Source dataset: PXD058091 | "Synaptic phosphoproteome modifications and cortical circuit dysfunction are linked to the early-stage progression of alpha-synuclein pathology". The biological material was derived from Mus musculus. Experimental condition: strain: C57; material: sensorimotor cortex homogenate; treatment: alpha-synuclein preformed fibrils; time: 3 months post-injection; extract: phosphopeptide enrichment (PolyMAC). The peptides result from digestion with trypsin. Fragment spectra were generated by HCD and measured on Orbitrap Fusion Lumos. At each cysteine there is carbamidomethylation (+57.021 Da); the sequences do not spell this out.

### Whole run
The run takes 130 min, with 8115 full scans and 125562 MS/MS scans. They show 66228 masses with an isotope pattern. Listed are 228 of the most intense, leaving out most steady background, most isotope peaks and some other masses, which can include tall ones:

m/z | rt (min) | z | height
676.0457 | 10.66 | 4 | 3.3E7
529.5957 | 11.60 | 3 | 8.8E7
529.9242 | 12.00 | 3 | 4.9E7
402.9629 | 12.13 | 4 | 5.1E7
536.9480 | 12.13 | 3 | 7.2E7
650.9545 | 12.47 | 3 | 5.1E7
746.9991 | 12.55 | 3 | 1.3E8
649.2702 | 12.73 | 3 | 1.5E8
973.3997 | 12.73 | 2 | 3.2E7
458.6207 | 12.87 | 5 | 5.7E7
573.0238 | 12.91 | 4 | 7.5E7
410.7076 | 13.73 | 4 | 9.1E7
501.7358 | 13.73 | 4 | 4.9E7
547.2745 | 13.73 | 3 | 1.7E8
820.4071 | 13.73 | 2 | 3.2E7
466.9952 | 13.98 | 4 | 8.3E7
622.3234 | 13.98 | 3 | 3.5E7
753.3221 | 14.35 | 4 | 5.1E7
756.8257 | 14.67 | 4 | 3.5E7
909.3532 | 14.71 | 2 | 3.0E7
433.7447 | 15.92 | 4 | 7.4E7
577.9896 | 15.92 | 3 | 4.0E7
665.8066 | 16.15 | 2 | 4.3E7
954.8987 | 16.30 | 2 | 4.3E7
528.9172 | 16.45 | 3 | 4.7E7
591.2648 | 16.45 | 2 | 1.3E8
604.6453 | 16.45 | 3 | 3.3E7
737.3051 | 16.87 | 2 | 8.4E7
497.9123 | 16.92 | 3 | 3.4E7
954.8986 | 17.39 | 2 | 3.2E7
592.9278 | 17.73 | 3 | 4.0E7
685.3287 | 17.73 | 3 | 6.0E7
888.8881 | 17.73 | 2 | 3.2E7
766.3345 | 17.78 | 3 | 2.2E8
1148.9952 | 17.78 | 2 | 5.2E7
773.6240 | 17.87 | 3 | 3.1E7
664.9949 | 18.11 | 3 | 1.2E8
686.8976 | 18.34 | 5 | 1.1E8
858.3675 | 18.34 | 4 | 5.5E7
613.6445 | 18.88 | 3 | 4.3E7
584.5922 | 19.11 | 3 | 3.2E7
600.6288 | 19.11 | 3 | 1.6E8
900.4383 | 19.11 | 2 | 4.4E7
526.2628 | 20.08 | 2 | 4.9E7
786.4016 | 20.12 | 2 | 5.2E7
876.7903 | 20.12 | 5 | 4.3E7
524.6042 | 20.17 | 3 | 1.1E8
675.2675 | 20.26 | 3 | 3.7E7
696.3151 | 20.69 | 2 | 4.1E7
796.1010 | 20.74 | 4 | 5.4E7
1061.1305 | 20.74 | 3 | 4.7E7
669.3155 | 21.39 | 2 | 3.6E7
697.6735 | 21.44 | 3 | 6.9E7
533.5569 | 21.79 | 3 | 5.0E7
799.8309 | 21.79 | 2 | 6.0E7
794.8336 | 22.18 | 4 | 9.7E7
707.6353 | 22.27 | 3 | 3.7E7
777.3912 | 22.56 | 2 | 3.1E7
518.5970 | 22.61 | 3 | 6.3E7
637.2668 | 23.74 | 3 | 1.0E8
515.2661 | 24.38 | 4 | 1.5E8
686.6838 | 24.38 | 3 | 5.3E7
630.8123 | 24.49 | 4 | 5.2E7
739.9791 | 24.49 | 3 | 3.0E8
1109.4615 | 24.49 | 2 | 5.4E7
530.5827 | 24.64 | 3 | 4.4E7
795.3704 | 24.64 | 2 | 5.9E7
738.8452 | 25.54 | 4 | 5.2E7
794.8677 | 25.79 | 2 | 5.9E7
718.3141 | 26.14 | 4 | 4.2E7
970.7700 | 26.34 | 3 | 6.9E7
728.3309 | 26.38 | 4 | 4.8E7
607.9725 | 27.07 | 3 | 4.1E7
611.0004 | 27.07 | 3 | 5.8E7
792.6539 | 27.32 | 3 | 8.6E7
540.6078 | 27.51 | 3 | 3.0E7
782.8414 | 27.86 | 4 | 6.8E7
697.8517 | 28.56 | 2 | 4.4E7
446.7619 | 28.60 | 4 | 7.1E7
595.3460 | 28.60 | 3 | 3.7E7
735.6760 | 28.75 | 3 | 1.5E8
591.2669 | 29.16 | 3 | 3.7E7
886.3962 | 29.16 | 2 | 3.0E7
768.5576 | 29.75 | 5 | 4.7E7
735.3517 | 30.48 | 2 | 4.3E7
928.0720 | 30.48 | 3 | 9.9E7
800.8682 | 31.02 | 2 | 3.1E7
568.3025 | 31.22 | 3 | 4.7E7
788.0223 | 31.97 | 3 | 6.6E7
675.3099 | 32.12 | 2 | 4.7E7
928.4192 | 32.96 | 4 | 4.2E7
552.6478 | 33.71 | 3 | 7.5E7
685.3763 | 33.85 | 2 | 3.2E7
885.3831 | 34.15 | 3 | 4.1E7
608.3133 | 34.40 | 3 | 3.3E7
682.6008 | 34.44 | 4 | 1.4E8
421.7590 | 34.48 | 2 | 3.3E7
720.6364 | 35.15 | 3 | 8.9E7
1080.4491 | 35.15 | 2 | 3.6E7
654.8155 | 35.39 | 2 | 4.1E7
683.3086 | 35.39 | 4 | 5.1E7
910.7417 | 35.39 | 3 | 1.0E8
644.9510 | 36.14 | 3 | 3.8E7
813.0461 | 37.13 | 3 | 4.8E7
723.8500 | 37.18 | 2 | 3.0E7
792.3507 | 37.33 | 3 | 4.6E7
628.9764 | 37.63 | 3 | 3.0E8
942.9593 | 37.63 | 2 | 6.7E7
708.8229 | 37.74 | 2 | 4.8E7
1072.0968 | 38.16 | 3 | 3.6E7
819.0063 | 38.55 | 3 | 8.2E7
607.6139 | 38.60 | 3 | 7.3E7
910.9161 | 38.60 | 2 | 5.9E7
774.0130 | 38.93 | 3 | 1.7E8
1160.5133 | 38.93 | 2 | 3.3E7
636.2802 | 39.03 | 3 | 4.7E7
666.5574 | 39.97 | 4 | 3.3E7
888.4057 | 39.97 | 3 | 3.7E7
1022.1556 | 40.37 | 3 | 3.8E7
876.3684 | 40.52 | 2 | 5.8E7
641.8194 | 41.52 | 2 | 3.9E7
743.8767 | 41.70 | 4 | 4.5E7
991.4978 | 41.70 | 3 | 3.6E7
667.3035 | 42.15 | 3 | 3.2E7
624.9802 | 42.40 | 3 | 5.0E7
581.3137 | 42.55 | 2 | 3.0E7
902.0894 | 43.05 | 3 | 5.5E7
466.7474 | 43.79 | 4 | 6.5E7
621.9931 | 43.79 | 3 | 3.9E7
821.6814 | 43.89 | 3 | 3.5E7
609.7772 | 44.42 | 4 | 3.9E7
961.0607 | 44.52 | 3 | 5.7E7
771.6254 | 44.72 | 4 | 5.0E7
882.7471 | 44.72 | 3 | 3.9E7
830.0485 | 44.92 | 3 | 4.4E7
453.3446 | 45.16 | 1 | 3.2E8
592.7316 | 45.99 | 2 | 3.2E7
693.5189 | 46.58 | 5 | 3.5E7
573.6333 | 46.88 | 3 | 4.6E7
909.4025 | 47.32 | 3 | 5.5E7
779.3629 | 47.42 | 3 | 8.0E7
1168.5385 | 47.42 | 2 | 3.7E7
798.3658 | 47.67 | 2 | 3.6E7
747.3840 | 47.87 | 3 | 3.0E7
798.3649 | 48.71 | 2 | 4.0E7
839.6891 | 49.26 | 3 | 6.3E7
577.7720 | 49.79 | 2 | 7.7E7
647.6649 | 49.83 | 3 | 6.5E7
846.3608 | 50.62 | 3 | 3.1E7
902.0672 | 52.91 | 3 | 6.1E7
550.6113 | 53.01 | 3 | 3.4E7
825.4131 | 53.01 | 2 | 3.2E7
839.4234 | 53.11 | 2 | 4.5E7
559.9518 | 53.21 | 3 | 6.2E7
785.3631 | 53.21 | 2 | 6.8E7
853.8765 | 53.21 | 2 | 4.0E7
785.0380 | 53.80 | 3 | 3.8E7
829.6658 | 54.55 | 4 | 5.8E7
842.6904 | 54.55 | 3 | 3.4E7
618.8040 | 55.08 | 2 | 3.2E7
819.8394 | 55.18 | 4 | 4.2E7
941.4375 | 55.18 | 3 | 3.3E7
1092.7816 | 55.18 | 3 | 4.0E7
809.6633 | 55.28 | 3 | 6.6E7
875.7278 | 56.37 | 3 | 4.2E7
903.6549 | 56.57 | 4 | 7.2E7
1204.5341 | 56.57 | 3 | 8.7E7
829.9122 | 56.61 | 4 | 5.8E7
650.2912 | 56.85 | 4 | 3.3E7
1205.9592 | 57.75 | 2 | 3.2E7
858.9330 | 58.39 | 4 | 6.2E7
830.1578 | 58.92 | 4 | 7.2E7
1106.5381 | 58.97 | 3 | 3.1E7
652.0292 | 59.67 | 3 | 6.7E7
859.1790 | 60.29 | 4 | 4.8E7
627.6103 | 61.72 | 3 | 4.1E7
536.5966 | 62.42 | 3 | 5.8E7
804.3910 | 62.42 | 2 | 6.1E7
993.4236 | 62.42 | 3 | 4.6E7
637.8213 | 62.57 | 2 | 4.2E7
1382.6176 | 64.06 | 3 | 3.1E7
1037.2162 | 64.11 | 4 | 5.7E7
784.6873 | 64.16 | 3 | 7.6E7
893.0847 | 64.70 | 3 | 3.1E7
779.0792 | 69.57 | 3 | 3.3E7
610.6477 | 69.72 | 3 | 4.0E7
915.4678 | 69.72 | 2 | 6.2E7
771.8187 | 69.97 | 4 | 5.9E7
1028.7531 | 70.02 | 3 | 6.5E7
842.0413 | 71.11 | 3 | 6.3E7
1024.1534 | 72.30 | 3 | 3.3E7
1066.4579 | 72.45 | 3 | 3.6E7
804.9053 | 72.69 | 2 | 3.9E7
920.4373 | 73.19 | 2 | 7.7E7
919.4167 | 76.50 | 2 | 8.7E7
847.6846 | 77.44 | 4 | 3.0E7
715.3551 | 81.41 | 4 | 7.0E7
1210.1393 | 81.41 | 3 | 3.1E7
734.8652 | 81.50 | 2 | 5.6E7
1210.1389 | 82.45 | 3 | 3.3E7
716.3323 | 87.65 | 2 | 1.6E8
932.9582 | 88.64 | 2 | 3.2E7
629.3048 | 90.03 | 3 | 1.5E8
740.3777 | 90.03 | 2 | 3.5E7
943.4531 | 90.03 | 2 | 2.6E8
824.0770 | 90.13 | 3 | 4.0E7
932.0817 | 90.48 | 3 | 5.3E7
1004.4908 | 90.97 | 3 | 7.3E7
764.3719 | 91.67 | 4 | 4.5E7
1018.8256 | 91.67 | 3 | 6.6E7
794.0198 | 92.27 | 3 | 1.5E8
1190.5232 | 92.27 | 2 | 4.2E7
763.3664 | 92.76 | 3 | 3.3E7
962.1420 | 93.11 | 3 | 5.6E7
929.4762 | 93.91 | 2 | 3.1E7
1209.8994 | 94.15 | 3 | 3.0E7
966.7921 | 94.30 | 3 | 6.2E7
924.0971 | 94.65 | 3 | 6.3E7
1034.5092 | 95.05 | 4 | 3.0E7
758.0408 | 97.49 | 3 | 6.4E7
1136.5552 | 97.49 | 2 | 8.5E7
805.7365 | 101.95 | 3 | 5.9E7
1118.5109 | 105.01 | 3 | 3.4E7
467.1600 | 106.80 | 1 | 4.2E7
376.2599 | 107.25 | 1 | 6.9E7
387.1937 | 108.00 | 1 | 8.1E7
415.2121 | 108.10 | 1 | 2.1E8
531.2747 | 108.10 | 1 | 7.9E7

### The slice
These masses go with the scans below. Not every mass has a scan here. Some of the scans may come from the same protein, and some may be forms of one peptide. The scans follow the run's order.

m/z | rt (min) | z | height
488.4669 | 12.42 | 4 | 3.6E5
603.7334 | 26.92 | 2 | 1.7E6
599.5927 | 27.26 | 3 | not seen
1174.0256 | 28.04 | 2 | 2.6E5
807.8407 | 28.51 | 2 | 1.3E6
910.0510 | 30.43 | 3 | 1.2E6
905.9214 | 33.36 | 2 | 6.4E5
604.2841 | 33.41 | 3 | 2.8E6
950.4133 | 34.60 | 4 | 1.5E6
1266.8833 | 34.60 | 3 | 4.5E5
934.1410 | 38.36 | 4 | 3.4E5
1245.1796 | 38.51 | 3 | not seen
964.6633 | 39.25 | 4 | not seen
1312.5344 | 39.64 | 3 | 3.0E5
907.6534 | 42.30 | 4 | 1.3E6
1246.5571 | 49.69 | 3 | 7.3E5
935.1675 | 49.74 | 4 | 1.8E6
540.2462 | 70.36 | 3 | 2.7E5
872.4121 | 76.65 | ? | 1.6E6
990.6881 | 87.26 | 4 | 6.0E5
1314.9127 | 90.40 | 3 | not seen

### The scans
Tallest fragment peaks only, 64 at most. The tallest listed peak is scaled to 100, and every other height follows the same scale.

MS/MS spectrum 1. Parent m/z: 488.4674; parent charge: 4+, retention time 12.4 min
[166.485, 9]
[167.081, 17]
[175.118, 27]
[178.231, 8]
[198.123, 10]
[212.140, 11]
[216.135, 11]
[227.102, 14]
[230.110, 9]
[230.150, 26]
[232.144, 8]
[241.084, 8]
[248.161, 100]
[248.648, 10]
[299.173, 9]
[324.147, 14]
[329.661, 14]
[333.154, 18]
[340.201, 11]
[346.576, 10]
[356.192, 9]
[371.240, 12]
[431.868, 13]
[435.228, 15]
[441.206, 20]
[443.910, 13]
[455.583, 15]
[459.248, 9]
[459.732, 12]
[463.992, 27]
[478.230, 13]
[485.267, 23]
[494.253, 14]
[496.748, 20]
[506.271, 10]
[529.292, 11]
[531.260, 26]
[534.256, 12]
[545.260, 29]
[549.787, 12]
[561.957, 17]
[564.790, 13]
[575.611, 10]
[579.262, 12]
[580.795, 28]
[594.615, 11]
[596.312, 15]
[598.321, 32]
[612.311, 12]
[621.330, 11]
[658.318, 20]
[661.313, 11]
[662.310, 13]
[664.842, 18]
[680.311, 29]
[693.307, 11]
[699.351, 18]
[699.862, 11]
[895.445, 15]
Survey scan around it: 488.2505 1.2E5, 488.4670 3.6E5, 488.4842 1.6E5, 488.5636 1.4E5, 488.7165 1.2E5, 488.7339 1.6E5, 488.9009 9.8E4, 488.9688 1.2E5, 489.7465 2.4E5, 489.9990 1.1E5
Peak annotations:
b(3) 230.110
y(2)-H2O 230.150
y(2) 248.161
b(4)-H2O 340.201
y(9) 2+ 496.748
y(10)-H3PO4 2+ 531.260
y(5) 579.262
y(11)-H3PO4 2+ 580.795
y(6)-H2O 662.310
y(13)-H3PO4 2+ 664.842
y(6) 680.311
b(7) 693.307
y(8) 895.445
Matches:
1. AGTKS(+79.97)PAVS(+79.97)PSKTSEDTK (likely, 80%)
2. AGT(+79.97)KSPAVS(+79.97)PSKTSEDTK (long shot, 15%)
The fragments leave the site open.
From: Beta-adducin (Add2, Q9QYB8)

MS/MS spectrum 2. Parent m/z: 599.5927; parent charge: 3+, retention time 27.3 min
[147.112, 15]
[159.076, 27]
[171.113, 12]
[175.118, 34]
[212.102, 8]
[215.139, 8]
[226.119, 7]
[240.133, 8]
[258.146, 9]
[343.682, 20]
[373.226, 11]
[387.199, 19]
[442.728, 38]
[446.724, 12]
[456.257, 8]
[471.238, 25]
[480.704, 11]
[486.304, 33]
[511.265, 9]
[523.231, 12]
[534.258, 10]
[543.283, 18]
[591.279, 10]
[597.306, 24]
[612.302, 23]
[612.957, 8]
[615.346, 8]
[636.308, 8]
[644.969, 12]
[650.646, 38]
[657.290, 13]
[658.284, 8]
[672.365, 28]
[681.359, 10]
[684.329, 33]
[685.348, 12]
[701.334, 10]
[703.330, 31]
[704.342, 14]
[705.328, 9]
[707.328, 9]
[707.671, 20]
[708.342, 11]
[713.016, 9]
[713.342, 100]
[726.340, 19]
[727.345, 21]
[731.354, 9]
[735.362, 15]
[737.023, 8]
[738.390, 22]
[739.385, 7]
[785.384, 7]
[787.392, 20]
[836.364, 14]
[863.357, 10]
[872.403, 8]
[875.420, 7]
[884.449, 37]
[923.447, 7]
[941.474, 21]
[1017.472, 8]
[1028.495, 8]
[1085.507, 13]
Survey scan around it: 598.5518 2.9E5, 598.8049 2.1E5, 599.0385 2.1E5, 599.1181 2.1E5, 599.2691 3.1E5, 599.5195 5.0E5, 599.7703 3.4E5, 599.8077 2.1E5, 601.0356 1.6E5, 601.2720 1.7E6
Peak annotations:
y(1) 175.118
y(4) 456.257
y(8) 2+ 480.704
b(5)-H3PO4 511.265
y(5) 543.283
b(7)-H3PO4 681.359
b(8)-H3PO4 738.390
b(8) 836.364
y(7) 863.357
Matches:
1. ARVDS(+79.97)LGGPCCSPSPR with an M+1 precursor (near certain, 99%)
From: Isoform 2 of 1-phosphatidylinositol 4,5-bisphosphate phosphodiesterase eta-2 (Plch2, A2AP18-2) (or a close relative)

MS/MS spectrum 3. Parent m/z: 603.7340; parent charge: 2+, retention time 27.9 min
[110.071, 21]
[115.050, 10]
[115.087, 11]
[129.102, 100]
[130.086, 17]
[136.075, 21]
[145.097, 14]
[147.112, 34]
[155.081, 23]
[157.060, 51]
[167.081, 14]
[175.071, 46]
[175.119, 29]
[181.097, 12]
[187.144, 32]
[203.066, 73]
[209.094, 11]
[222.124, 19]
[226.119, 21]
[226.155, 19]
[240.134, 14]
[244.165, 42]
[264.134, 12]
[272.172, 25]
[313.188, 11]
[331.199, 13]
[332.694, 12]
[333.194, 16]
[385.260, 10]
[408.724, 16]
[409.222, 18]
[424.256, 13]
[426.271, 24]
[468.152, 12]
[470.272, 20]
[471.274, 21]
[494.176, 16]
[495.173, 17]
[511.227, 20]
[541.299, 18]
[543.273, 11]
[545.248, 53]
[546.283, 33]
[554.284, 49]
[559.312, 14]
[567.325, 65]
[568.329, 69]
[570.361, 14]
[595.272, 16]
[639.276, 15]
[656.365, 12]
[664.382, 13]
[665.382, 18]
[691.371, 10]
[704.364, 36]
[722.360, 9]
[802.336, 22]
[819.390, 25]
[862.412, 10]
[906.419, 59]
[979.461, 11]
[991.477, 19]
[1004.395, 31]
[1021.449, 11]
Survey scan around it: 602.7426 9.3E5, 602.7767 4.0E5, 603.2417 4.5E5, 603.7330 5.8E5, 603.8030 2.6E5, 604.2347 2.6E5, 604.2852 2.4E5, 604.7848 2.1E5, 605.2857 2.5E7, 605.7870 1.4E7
Peak annotations:
y(1)-H2O 129.102
y(1)-NH3 130.086
Y immonium 136.075
y(1) 147.112
a(2) 175.071
b(2) 203.066
y(2)-H2O 226.155
y(2) 244.165
y(3)-H3PO4 313.188
y(4)-H3PO4 426.271
y(9)-H3PO4 2+ 511.227
y(5)-H3PO4 541.299
y(5) 639.276
y(6)-H3PO4 704.364
y(6) 802.336
y(7)-H3PO4 819.390
y(8)-H3PO4 906.419
y(8) 1004.395
y(9)-H3PO4 1021.449
Matches:
1. SDSDYDLS(+79.97)PK (near certain, 99%)
From: Phosphodiesterase (Pde4d, E9PVU7)

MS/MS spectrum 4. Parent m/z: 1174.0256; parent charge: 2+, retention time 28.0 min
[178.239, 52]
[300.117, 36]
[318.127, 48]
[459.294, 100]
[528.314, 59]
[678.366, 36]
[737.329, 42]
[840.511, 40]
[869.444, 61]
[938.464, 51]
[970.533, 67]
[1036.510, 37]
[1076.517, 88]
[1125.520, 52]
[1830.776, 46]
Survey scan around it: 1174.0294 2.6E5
Peak annotations:
b(3)-H2O 300.117
b(3) 318.127
y(4) 459.294
y(5)-H3PO4 528.314
y(8) 938.464
Matches:
1. TESVTSGPLSPEGS(+79.97)PSKS(+79.97)PSKK (toss-up, 40%)
2. TESVTSGPLS(+79.97)PEGSPSKS(+79.97)PSKK (long shot, 10%)
3. anything else (toss-up, 50%)
The fragments leave the site open.
From: Beta-adducin (Add2, Q9QYB8), if the peptide is right

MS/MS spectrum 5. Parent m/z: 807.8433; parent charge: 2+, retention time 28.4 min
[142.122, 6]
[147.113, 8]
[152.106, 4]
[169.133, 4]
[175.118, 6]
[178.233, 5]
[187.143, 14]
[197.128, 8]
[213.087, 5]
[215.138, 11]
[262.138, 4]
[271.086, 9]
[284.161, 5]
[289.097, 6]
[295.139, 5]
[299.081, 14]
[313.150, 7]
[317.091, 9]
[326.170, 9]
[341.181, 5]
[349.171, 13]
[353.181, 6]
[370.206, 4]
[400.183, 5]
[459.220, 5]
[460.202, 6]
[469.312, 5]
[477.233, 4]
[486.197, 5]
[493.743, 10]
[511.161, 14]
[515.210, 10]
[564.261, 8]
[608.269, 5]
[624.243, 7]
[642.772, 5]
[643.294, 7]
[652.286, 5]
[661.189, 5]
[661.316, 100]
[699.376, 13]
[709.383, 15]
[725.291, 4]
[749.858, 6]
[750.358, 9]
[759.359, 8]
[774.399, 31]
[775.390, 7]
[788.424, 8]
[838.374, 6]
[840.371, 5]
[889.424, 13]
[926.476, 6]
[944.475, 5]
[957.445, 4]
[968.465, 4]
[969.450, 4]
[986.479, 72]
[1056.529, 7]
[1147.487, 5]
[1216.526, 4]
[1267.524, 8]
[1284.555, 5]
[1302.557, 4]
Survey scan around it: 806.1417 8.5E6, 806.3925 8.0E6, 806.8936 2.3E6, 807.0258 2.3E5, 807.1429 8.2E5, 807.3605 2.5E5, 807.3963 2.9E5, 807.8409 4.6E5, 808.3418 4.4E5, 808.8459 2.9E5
Peak annotations:
y(1) 147.113
a(2) 187.143
b(2)-H2O 197.128
int PD 213.087
b(2) 215.138
y(2) 262.138
b(3)-H2O 284.161
int PSQ-H2O 295.139
int PSQ 313.150
int PDL 326.170
y(3) 349.171
int PSQS 400.183
y(4)-H2O 459.220
y(4)-NH3 460.202
y(4) 477.233
y(9) 2+ 493.743
int PSQSD 515.210
y(5) 564.261
y(11)-H3PO4 2+ 608.269
y(6) 661.316
y(7) 774.399
y(8) 889.424
y(9)-H2O 968.465
y(9)-NH3 969.450
y(9) 986.479
y(12)-H3PO4 1302.557
Matches:
1. LTSS(+79.97)CPDLPSQSDK (toss-up, 55%)
2. LTS(+79.97)SCPDLPSQSDK (toss-up, 40%)
The fragments leave the site open.
From: Syntaxin-17 (Stx17, Q9D0I4)

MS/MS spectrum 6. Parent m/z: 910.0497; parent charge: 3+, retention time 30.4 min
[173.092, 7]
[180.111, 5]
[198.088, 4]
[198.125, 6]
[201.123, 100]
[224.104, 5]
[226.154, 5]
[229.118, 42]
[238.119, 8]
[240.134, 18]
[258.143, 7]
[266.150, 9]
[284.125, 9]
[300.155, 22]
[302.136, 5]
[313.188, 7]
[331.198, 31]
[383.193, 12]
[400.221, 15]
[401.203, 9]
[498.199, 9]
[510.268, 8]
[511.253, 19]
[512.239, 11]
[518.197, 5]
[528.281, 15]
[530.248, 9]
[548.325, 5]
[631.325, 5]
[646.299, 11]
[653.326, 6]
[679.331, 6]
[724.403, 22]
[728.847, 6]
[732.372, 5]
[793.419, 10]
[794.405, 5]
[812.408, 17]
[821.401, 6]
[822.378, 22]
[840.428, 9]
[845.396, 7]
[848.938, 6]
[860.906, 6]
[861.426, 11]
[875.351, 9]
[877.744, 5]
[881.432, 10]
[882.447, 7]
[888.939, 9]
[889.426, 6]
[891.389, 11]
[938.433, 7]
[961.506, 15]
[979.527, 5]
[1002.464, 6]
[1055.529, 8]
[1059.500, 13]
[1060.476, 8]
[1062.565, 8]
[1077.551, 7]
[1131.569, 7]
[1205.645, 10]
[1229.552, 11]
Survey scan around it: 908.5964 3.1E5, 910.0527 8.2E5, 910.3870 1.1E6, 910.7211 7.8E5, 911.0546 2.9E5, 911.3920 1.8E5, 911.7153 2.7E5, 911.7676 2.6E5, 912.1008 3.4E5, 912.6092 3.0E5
Peak annotations:
int AT 173.092
a(2) 201.123
int KP 226.154
b(2) 229.118
int EK-H2O 240.134
int EK 258.143
int ATE-H2O 284.125
b(3) 300.155
int ATE 302.136
y(3)-H2O 313.188
y(3) 331.198
b(4)-H2O 383.193
y(4)-H3PO4 400.221
b(4) 401.203
y(4) 498.199
b(5)-H2O 512.239
int PGS(+79.97)PV 518.197
y(5)-H3PO4 528.281
b(5) 530.248
int PGS(+79.97)PVK 646.299
y(7)-H3PO4 724.403
b(8)-H2O 794.405
b(8) 812.408
b(16)-H3PO4 2+ 821.401
y(7) 822.378
b(9)-H3PO4 881.432
y(8)-H3PO4 891.389
y(10)-H3PO4 1059.500
b(11)-H3PO4 1077.551
b(12)-H3PO4 1205.645
Matches:
1. DIATEKPGS(+79.97)PVKST(+79.97)PAS(+79.97)PVQS(+79.97)PSK (toss-up, 55%)
2. DIATEKPGS(+79.97)PVKS(+79.97)TPAS(+79.97)PVQS(+79.97)PSK (long shot, 35%)
The fragments leave the site open.
From: Beta-adducin (Add2, Q9QYB8)

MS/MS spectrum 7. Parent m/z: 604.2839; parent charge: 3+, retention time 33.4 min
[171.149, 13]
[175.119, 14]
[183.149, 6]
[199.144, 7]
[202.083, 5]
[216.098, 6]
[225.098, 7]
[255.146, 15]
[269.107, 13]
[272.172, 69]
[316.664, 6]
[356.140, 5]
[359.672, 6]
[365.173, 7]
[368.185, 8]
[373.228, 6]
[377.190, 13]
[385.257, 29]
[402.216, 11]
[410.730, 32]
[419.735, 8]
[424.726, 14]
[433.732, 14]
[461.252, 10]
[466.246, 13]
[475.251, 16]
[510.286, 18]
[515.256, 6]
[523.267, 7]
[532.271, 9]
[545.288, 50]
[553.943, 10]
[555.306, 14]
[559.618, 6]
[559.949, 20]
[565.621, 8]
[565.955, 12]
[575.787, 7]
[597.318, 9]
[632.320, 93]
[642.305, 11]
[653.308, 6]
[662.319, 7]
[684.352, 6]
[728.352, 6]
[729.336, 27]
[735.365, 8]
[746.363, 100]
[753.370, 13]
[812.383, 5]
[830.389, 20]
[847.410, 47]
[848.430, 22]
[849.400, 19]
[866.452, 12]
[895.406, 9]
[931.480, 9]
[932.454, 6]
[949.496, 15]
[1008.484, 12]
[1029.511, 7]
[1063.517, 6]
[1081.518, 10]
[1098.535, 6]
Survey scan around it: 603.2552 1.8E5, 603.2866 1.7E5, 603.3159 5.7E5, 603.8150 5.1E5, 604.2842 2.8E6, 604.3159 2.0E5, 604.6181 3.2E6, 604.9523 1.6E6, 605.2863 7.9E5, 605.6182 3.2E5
Peak annotations:
y(1) 175.119
int NS 202.083
int TN 216.098
int HS 225.098
y(2)-NH3 255.146
int MH 269.107
y(2) 272.172
y(5) 2+ 316.664
int MHS 356.140
y(6)-NH3 2+ 365.173
b(3) 373.228
b(7)-H3PO4 2+ 377.190
y(3) 385.257
b(8)-H3PO4 2+ 433.732
b(4) 510.286
y(4) 545.288
b(5) 597.318
y(5) 632.320
b(6) 684.352
y(6)-H2O 728.352
y(6)-NH3 729.336
y(6) 746.363
b(7)-H3PO4 753.370
y(7)-NH3 830.389
y(7) 847.410
b(8)-H3PO4 866.452
y(9)-H3PO4 1029.511
Matches:
1. KLMHSSS(+79.97)LTNSCIPR (very likely, 85%)
2. KLMHSS(+79.97)SLTNSCIPR (long shot, 10%)
The fragments leave the site open.
From: Phosphodiesterase (Pde4d, E9PVU7)

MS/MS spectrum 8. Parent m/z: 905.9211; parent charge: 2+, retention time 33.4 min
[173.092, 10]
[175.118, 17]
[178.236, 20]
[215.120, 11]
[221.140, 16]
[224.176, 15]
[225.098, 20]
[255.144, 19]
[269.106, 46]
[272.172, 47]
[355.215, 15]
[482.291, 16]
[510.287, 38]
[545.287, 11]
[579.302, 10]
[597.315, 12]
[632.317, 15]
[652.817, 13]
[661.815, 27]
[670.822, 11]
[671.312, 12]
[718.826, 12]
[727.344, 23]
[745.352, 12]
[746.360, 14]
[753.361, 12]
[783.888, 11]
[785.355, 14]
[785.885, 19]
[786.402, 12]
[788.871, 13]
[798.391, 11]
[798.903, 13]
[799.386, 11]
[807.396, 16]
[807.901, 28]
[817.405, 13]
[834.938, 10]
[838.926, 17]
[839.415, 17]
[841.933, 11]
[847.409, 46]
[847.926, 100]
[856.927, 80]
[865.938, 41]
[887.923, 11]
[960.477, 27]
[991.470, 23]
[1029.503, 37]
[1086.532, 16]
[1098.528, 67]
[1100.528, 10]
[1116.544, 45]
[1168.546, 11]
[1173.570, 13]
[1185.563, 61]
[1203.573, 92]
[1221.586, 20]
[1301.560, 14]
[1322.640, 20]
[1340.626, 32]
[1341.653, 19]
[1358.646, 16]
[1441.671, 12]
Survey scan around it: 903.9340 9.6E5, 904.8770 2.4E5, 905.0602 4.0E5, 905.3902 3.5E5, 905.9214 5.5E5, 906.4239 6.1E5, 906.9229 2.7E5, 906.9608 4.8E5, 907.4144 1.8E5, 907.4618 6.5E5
The same neutral mass as scan 7, at another charge and at about the same time. Recurring here: that scan's b(4), b(5), y(1), y(2), y(4), y(5), y(6) and y(7).
Peak annotations:
y(1) 175.118
b(2)-H2O 224.176
int HS 225.098
y(2)-NH3 255.144
int MH 269.106
y(2) 272.172
b(3)-H2O 355.215
a(4) 482.291
b(4) 510.287
y(4) 545.287
b(5)-H2O 579.302
b(5) 597.315
y(5) 632.317
y(12)-H3PO4 2+ 670.822
y(6) 746.360
y(7) 847.409
prec-H3PO4 2+ 856.927
y(9)-H3PO4 1029.503
y(10)-H3PO4 1116.544
y(11)-H3PO4 1203.573
y(11) 1301.560
y(12)-H3PO4 1340.626
Matches:
1. KLMHSSS(+79.97)LTNSCIPR (very likely, 90%)
2. KLMHSS(+79.97)SLTNSCIPR (long shot, 10%)
The fragments leave the site open.
From: Phosphodiesterase (Pde4d, E9PVU7)

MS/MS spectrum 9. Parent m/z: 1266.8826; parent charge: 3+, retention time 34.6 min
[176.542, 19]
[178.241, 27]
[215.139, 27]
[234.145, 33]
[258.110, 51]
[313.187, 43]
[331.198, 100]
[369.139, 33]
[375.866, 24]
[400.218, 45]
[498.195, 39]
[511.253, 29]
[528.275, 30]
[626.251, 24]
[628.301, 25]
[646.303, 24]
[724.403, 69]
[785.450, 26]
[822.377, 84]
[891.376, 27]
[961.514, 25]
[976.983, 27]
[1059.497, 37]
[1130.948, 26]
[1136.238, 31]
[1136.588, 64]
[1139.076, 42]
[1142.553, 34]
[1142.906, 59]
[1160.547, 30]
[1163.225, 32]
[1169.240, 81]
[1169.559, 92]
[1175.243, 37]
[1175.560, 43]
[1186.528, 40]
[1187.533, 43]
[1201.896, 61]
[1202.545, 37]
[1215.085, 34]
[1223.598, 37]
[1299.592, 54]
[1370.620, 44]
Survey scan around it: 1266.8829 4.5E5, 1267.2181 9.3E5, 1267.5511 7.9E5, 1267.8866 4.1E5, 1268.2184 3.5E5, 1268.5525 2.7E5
Peak annotations:
a(2) 215.139
y(2) 234.145
int EQ 258.110
y(3)-H2O 313.187
y(3) 331.198
y(4)-H3PO4 400.218
y(4) 498.195
y(5)-H3PO4 528.275
y(5) 626.251
b(5) 628.301
y(7)-H3PO4 724.403
y(7) 822.377
y(10)-H3PO4 1059.497
y(11)-H3PO4 1160.547
b(10) 1186.528
b(10) isotope 1187.533
b(11) 1299.592
b(12) 1370.620
Matches:
1. LEQEQEGEKDIATEKPGS(+79.97)PVKS(+79.97)TPAS(+79.97)PVQS(+79.97)PSK (long shot, 30%)
2. LEQEQEGEKDIATEKPGSPVKS(+79.97)T(+79.97)PAS(+79.97)PVQS(+79.97)PSK (long shot, 20%)
3. LEQEQEGEKDIATEKPGS(+79.97)PVKST(+79.97)PAS(+79.97)PVQS(+79.97)PSK (long shot, 15%)
4. LEQEQEGEKDIAT(+79.97)EKPGSPVKS(+79.97)TPAS(+79.97)PVQS(+79.97)PSK (long shot, 5%)
5. anything else (long shot, 30%)
The fragments leave the site open.
From: Beta-adducin (Add2, Q9QYB8), if the peptide is right

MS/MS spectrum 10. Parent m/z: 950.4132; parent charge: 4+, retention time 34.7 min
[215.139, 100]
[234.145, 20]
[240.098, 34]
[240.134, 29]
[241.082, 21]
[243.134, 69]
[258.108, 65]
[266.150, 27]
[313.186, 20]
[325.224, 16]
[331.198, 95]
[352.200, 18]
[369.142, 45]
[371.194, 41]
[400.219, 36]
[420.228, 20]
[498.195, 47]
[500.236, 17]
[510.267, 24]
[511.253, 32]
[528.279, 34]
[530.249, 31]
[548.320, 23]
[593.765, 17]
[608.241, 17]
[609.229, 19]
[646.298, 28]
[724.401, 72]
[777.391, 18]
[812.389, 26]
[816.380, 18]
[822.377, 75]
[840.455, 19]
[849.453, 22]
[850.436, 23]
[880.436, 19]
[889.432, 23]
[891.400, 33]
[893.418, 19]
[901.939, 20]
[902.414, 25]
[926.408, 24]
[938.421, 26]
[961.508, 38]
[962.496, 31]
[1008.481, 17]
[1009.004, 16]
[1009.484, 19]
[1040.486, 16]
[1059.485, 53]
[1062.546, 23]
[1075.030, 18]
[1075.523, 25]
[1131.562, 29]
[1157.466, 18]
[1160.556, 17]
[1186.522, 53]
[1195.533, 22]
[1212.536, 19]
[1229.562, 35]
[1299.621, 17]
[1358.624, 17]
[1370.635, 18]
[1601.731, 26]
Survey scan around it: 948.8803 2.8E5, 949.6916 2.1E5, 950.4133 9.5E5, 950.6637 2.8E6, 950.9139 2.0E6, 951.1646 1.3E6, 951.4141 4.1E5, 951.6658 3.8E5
Peak annotations:
a(2) 215.139
y(2) 234.145
int EQ-H2O 240.098
b(2) 243.134
int EQ 258.108
y(3)-H2O 313.186
int PVK 325.224
y(3) 331.198
b(3) 371.194
y(4)-H3PO4 400.219
y(4) 498.195
b(4) 500.236
y(5)-H3PO4 528.279
y(10)-H3PO4 2+ 530.249
b(10) 2+ 593.765
y(5)-H2O 608.241
y(5)-NH3 609.229
int PGS(+79.97)PVK 646.298
y(7)-H3PO4 724.401
y(7) 822.377
y(8)-H3PO4 891.400
y(10)-H3PO4 1059.485
y(10) 1157.466
b(10) 1186.522
b(12) 1370.635
Matches:
1. LEQEQEGEKDIATEKPGS(+79.97)PVKST(+79.97)PAS(+79.97)PVQS(+79.97)PSK (toss-up, 40%)
2. LEQEQEGEKDIATEKPGS(+79.97)PVKS(+79.97)TPAS(+79.97)PVQS(+79.97)PSK (long shot, 20%)
3. LEQEQEGEKDIATEKPGSPVKS(+79.97)T(+79.97)PAS(+79.97)PVQS(+79.97)PSK (long shot, 10%)
4. anything else (long shot, 30%)
The fragments leave the site open.
From: Beta-adducin (Add2, Q9QYB8), if the peptide is right

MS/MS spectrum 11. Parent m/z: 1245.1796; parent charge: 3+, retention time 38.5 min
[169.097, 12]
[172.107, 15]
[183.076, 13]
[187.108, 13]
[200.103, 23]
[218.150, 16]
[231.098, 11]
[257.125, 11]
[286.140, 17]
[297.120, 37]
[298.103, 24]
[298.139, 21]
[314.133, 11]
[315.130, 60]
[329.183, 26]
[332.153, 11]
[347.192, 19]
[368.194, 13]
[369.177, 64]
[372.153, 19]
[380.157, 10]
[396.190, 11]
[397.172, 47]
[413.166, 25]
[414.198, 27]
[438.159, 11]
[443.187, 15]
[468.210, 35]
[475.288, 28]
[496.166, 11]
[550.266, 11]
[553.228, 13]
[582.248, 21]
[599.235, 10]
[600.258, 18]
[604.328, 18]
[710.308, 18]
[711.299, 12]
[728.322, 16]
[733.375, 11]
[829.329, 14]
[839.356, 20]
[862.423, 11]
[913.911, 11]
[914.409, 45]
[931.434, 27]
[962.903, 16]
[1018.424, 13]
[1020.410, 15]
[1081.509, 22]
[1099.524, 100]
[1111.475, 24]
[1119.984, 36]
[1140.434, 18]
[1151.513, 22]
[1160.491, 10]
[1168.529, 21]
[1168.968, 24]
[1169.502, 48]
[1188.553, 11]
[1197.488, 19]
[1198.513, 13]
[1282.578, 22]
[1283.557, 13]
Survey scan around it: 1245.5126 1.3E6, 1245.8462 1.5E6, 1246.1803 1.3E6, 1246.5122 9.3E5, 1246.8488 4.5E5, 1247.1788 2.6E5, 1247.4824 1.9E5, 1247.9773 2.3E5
Peak annotations:
int PA 169.097
a(2) 172.107
b(2)-NH3 183.076
b(2) 200.103
y(2) 218.150
int TE 231.098
int QQ 257.125
int ADV 286.140
b(3)-H2O 297.120
b(3)-NH3 298.103
int PAE 298.139
b(3) 315.130
y(3)-H2O 329.183
y(3) 347.192
int DQQ 372.153
b(4)-H2O 396.190
b(4)-NH3 397.172
b(4) 414.198
int ADQQ 443.187
b(5)-NH3 468.210
y(4) 475.288
y(10)-H3PO4 2+ 550.266
b(6)-H2O 582.248
b(6) 600.258
y(5) 604.328
b(7)-H2O 710.308
b(7)-NH3 711.299
b(7) 728.322
y(6) 733.375
b(8)-NH3 839.356
y(7) 862.423
y(8)-H3PO4 931.434
y(17)-H3PO4 2+ 962.903
y(10)-H3PO4 1099.524
b(11)-H2O 1169.502
b(12)-H2O 1282.578
Matches:
1. QADVADQQTTELPAENGETENQS(+79.97)PAS(+79.97)EEEKEAK (likely, 80%)
2. QADVADQQTTELPAENGET(+79.97)ENQSPAS(+79.97)EEEKEAK (long shot, 5%)
The fragments leave the site open.
From: Non-histone chromosomal protein HMG-14 (Hmgn1, P18608)

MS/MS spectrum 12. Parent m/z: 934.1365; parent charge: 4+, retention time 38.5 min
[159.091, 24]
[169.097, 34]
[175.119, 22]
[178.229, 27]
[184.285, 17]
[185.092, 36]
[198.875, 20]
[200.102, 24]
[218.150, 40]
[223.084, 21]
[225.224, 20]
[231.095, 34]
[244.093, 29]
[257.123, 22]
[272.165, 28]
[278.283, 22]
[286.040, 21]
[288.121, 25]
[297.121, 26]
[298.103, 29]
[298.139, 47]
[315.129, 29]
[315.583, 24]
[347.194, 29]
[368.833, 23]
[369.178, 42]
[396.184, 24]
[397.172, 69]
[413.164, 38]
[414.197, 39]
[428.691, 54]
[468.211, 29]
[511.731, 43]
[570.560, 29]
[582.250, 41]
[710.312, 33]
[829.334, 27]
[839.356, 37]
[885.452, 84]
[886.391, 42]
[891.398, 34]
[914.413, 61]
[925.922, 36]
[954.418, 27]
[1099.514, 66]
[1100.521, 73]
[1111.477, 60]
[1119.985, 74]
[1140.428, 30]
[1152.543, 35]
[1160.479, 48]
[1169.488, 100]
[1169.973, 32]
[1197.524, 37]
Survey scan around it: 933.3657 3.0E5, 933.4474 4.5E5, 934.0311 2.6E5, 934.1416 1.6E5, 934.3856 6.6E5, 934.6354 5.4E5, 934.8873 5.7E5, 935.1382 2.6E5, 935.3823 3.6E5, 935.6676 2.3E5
Peak annotations:
b(2) 200.102
y(2) 218.150
int GET 288.121
b(3)-H2O 297.121
b(3)-NH3 298.103
int PAE 298.139
b(3) 315.129
y(3) 347.194
b(4)-H2O 396.184
b(4)-NH3 397.172
b(4) 414.197
b(5)-NH3 468.211
b(6)-H2O 582.250
b(7)-H2O 710.312
b(8)-NH3 839.356
y(10)-H3PO4 1099.514
y(10)-H3PO4 isotope 1100.521
b(11)-H2O 1169.488
y(10) 1197.524
Matches:
1. QADVADQQTTELPAENGETENQS(+79.97)PAS(+79.97)EEEKEAK (toss-up, 45%)
2. QADVADQQTTELPAENGET(+79.97)ENQSPAS(+79.97)EEEKEAK (long shot, 5%)
3. anything else (toss-up, 50%)
The fragments leave the site open.
From: Non-histone chromosomal protein HMG-14 (Hmgn1, P18608), if the peptide is right

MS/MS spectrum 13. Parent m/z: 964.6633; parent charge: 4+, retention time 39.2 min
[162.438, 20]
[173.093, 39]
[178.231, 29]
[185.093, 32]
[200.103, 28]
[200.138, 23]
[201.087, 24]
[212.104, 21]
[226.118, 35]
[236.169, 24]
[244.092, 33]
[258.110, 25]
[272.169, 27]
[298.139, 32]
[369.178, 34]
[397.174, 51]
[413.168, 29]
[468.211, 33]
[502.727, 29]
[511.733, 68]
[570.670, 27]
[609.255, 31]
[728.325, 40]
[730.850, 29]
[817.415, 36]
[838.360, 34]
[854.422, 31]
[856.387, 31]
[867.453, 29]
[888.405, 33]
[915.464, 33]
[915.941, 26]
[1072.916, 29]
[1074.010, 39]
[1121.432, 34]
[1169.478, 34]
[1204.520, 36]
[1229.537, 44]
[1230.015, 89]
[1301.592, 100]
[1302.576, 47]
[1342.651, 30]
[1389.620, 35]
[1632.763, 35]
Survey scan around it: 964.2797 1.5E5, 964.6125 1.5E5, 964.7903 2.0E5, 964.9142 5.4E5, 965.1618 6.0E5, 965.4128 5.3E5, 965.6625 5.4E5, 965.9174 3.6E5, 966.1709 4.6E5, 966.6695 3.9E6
Peak annotations:
b(2) 200.103
int PAE 298.139
b(4)-NH3 397.174
b(5)-NH3 468.211
b(7) 728.325
b(8)-H2O 838.360
b(8) 856.387
y(19) 2+ 1072.916
y(20)-NH3 2+ 1121.432
y(11)-H3PO4 1204.520
y(23)-H3PO4 2+ 1229.537
y(22) 2+ 1230.015
y(12)-H3PO4 1301.592
Matches:
1. QADVADQQTTELPAENGETENQSPASEEEKEAKS(+79.97)D (long shot, 30%)
2. QADVADQQTTELPAENGETENQSPAS(+79.97)EEEKEAKSD (long shot, 25%)
3. anything else (toss-up, 45%)
The fragments leave the site open.
From: Non-histone chromosomal protein HMG-14 (Hmgn1, P18608), if the peptide is right

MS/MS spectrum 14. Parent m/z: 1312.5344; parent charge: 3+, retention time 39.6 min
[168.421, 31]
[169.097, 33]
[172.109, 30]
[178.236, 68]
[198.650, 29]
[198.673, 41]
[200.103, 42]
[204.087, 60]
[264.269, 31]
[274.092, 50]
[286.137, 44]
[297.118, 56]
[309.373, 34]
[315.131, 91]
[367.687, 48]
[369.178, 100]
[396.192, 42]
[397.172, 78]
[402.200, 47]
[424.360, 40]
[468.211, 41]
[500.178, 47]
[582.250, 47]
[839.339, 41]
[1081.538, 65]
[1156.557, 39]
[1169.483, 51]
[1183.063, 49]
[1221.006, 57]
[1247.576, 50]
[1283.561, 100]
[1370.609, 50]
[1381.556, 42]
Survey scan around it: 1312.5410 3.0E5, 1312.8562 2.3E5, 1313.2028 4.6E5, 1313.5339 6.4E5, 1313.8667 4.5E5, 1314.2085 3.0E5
Peak annotations:
int PA 169.097
a(2) 172.109
b(2) 200.103
int ADV 286.137
b(3)-H2O 297.118
b(3) 315.131
b(4)-H2O 396.192
b(4)-NH3 397.172
y(4)-H3PO4 402.200
b(5)-NH3 468.211
y(4) 500.178
b(6)-H2O 582.250
b(8)-NH3 839.339
y(22)-H3PO4 2+ 1221.006
b(12)-NH3 1283.561
y(12)-H3PO4 1381.556
Matches:
1. QADVADQQTTELPAENGETENQSPAS(+79.97)EEEKEAKS(+79.97)D (toss-up, 45%)
2. QADVADQQTTELPAENGETENQS(+79.97)PASEEEKEAKS(+79.97)D (long shot, 10%)
3. anything else (toss-up, 45%)
The fragments leave the site open.
From: Non-histone chromosomal protein HMG-14 (Hmgn1, P18608), if the peptide is right

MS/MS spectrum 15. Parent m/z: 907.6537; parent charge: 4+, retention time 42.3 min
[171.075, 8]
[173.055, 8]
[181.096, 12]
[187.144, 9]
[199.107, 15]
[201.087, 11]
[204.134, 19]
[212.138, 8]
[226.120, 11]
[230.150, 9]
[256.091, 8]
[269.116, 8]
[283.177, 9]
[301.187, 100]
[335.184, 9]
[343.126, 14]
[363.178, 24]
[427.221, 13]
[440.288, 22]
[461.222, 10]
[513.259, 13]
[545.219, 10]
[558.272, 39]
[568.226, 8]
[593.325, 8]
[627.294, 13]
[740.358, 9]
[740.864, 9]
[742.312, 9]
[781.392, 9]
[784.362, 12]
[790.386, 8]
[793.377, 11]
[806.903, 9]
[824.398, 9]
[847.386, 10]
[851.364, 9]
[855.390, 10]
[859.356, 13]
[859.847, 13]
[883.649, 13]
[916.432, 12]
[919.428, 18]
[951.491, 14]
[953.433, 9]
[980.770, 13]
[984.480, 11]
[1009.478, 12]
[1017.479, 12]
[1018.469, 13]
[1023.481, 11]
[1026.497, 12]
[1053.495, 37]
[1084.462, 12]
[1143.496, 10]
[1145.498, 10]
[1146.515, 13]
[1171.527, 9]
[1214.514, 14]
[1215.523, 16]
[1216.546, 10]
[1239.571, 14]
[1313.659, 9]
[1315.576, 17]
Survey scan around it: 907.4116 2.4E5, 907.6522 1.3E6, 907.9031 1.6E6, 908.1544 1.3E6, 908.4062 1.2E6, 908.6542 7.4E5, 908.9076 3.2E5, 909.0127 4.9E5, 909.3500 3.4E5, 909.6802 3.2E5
Peak annotations:
b(2) 173.055
y(2) 204.134
int PGA 226.120
b(3)-H2O 256.091
y(3)-H2O 283.177
y(3) 301.187
b(4)-H2O 343.126
int PGAH 363.178
int PTLD 427.221
y(4) 461.222
b(6)-H2O 545.219
y(5) 558.272
y(6)-H3PO4 627.294
b(15) 2+ 740.358
b(15) 2+ isotope 740.864
y(7)-H3PO4 742.312
y(16)-H3PO4 2+ 847.386
b(10) 916.432
b(11) 1053.495
y(10)-H3PO4 1143.496
y(11)-H3PO4 1214.514
y(11)-H3PO4 isotope 1215.523
y(12)-H3PO4 1315.576
Matches:
1. GDTSTTKPGAHPTLDANGDALGHTACLQDS(+79.97)PCPGK (very likely, 90%)
From: Adhesion G protein-coupled receptor A1 (Adgra1, Q8C4G9)

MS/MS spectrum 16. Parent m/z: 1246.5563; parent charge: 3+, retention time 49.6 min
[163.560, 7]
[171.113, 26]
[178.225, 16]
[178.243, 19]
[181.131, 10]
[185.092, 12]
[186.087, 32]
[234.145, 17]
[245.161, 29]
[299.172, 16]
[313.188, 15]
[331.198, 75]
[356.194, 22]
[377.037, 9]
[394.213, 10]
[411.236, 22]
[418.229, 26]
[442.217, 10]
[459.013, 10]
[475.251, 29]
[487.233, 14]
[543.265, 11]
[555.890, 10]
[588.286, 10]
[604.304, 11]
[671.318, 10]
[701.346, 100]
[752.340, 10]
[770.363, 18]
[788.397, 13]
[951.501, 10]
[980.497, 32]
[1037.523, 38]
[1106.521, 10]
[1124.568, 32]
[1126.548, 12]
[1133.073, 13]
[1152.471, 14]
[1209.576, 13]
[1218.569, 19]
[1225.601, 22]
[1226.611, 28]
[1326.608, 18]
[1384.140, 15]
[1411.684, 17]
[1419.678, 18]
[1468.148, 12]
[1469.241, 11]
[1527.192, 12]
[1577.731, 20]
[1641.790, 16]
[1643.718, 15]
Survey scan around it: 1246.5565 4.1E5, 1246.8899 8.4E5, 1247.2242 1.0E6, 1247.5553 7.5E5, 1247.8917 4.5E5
Peak annotations:
b(2) 171.113
int SP 185.092
int GQ 186.087
y(2) 234.145
int LGQ 299.172
y(3)-H2O 313.188
y(3) 331.198
b(4) 356.194
y(4) 418.229
y(5) 475.251
b(5) 487.233
b(6) 588.286
b(7)-H2O 671.318
y(7) 701.346
y(8)-H3PO4 770.363
y(10)-H3PO4 980.497
y(11)-H3PO4 1037.523
y(12)-H3PO4 1124.568
y(13)-H3PO4 1225.601
y(13)-H3PO4 isotope 1226.611
y(28) 2+ 1468.148
y(17)-H3PO4 1641.790
Matches:
1. GLGQMTTNADTDGDSYKDKTESVTSGPLS(+79.97)PEGSPSK (near certain, 99%)
From: Beta-adducin (Add2, Q9QYB8)

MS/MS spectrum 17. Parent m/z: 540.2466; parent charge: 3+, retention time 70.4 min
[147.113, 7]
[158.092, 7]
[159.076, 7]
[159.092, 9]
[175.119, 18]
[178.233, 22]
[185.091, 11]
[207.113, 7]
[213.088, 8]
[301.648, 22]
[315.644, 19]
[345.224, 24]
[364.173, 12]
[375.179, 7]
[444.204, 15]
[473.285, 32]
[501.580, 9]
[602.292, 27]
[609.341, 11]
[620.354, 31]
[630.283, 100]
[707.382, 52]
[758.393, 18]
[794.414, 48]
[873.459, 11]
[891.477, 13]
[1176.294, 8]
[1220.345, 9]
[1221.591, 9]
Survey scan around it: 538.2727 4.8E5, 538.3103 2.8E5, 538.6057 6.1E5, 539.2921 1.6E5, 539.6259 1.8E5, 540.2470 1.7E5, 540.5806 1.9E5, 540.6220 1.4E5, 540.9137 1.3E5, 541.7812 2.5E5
Peak annotations:
y(1)-NH3 158.092
W immonium 159.092
y(1) 175.119
int PS 185.091
b(5)-H3PO4 2+ 315.644
y(3) 345.224
b(6)-H3PO4 2+ 364.173
b(3) 375.179
b(4)-H3PO4 444.204
y(4) 473.285
y(5) 620.354
b(5)-H3PO4 630.283
y(6) 707.382
y(7) 794.414
y(8)-H2O 873.459
y(8) 891.477
Matches:
1. SRMS(+79.97)WPSSFQGLR (likely, 80%)
2. S(+79.97)RMSWPSSFQGLR (long shot, 15%)
The fragments leave the site open.
From: Phosphodiesterase (Pde4d, E9PVU7)

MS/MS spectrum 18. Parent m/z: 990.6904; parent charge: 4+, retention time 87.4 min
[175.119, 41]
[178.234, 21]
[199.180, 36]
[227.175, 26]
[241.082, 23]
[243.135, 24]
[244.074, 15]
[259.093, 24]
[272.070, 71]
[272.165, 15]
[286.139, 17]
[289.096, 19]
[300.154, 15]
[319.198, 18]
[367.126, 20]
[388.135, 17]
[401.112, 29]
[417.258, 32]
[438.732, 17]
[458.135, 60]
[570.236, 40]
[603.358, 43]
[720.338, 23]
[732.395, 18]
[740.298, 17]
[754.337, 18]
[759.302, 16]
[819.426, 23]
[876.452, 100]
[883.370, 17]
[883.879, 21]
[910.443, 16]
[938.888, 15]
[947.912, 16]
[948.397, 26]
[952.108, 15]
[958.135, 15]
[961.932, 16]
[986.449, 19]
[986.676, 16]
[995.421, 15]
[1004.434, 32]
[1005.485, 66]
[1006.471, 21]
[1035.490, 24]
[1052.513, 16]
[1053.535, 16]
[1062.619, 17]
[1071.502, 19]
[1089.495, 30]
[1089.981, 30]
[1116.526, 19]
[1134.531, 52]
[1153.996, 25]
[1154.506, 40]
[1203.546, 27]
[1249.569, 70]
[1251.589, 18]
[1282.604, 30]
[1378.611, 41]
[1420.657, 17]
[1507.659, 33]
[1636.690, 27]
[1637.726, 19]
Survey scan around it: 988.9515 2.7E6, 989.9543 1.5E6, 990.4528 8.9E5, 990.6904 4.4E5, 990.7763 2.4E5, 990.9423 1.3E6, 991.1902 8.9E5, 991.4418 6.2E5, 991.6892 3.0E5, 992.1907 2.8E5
Peak annotations:
y(1) 175.119
int II-CO 199.180
int II 227.175
int EE-H2O 241.082
int IE 243.135
int EE 259.093
b(2)-NH3 272.070
int VEG 286.139
b(2) 289.096
int EGI 300.154
int EEE 388.135
b(3)-NH3 401.112
y(3) 417.258
y(8) 2+ 438.732
b(4)-NH3 458.135
b(5)-H2O 570.236
y(5) 603.358
y(6) 732.395
y(13) 2+ 754.337
y(7) 819.426
y(8) 876.452
y(15) 2+ 883.370
y(15) 2+ isotope 883.879
y(16)-H2O 2+ 938.888
prec-NH3 4+ 986.449
y(17)-H2O 2+ 995.421
y(17) 2+ 1004.434
y(9) 1005.485
y(28) 3+ 1035.490
y(19) 2+ 1089.495
y(10)-H2O 1116.526
y(10) 1134.531
y(20) 2+ 1153.996
y(20) 2+ isotope 1154.506
y(21) 2+ 1203.546
y(11) 1249.569
y(22)-NH3 2+ 1251.589
y(12) 1378.611
y(13) 1507.659
y(14) 1636.690
y(30)-H3PO4 2+ 1637.726
Matches:
1. QCEGITS(+79.97)PEGSKSIVEGIIEEEEEDEEGSESVNKR (long shot, 35%)
2. QCEGITSPEGS(+79.97)KSIVEGIIEEEEEDEEGSESVNKR (long shot, 35%)
3. QCEGITSPEGSKS(+79.97)IVEGIIEEEEEDEEGSESVNKR (long shot, 25%)
The fragments leave the site open.
From: Protein phosphatase methylesterase 1 (Ppme1, Q8BVQ5)

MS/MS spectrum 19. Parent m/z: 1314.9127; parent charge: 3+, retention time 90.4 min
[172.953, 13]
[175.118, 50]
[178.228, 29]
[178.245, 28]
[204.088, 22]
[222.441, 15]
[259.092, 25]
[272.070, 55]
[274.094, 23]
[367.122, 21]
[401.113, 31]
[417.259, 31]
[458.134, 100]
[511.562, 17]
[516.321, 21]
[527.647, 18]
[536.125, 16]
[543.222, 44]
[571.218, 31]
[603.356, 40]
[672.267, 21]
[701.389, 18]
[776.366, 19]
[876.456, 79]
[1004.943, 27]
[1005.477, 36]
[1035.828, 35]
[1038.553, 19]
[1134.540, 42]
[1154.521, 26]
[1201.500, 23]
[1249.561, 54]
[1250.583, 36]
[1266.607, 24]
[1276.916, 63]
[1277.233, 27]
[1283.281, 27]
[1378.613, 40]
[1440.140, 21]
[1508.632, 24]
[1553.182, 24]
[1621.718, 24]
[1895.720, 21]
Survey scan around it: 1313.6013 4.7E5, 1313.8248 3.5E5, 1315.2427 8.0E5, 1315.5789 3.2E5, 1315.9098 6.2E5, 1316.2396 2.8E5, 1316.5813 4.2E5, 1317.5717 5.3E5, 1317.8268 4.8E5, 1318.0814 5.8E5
Peak annotations:
y(1) 175.118
int EE 259.092
b(2) 272.070
b(3) 401.113
y(3) 417.259
b(4) 458.134
y(4) 516.321
a(5) 543.222
b(5) 571.218
y(5) 603.356
b(6) 672.267
y(8) 876.456
y(10) 1134.540
y(11) 1249.561
y(12) 1378.613
Matches:
1. (-17.03)-QCEGITS(+79.97)PEGSKSIVEGIIEEEEEDEEGSESVNKR (toss-up, 50%)
2. (-17.03)-QCEGITSPEGSKS(+79.97)IVEGIIEEEEEDEEGSESVNKR (long shot, 20%)
3. (-17.03)-QCEGITSPEGS(+79.97)KSIVEGIIEEEEEDEEGSESVNKR (long shot, 20%)
The fragments leave the site open.
From: Protein phosphatase methylesterase 1 (Ppme1, Q8BVQ5)

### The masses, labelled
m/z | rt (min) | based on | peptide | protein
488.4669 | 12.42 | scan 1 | AGTKS(+79.97)PAVS(+79.97)PSKTSEDTK (site uncertain) | Add2
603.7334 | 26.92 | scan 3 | SDSDYDLS(+79.97)PK | Pde4d
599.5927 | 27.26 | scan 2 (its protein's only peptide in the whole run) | ARVDS(+79.97)LGGPCCSPSPR with an M+1 precursor | Plch2 (or a close relative) (rests on one peptide)
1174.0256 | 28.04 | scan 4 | TESVTSGPLSPEGS(+79.97)PSKS(+79.97)PSKK (only a guess) | Add2, if the peptide is right
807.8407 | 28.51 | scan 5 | LTSS(+79.97)CPDLPSQSDK (site uncertain) | Stx17
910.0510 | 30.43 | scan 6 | DIATEKPGS(+79.97)PVKST(+79.97)PAS(+79.97)PVQS(+79.97)PSK (site uncertain) | Add2
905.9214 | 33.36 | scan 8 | KLMHSSS(+79.97)LTNSCIPR (site uncertain) | Pde4d
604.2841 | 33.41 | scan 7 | KLMHSSS(+79.97)LTNSCIPR (site uncertain) | Pde4d
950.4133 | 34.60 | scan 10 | LEQEQEGEKDIATEKPGS(+79.97)PVKST(+79.97)PAS(+79.97)PVQS(+79.97)PSK (only a guess) | Add2, if the peptide is right
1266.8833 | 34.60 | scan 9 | LEQEQEGEKDIATEKPGS(+79.97)PVKS(+79.97)TPAS(+79.97)PVQS(+79.97)PSK (only a guess) | Add2, if the peptide is right
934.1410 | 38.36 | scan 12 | QADVADQQTTELPAENGETENQS(+79.97)PAS(+79.97)EEEKEAK (only a guess) | Hmgn1, if the peptide is right
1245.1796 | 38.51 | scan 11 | QADVADQQTTELPAENGETENQS(+79.97)PAS(+79.97)EEEKEAK (site uncertain) | Hmgn1
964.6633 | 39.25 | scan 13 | QADVADQQTTELPAENGETENQSPASEEEKEAKS(+79.97)D (only a guess) | Hmgn1, if the peptide is right
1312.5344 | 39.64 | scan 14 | QADVADQQTTELPAENGETENQSPAS(+79.97)EEEKEAKS(+79.97)D (only a guess) | Hmgn1, if the peptide is right
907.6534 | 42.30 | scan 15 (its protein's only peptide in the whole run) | GDTSTTKPGAHPTLDANGDALGHTACLQDS(+79.97)PCPGK | Adgra1 (rests on one peptide)
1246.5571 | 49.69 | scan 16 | GLGQMTTNADTDGDSYKDKTESVTSGPLS(+79.97)PEGSPSK | Add2
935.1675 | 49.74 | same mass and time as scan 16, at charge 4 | GLGQMTTNADTDGDSYKDKTESVTSGPLS(+79.97)PEGSPSK | Add2
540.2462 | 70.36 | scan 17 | SRMS(+79.97)WPSSFQGLR (site uncertain) | Pde4d
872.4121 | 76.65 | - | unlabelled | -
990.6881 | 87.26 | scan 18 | QCEGITS(+79.97)PEGSKSIVEGIIEEEEEDEEGSESVNKR (site uncertain) | Ppme1
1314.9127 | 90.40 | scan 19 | (-17.03)-QCEGITS(+79.97)PEGSKSIVEGIIEEEEEDEEGSESVNKR (site uncertain) | Ppme1

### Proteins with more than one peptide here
- Scans 1, 6 and 16: 3 peptides of Beta-adducin (Add2, Q9QYB8). These scans cover residues 586-627 and 664-699 of its 725 residues. Scans 4, 9 and 10 may belong here too.
- Scans 3, 7, 8 and 17: 3 peptides of Phosphodiesterase (Pde4d, E9PVU7). These scans cover residues 134-146, 190-199 and 364-378 of its 803 residues.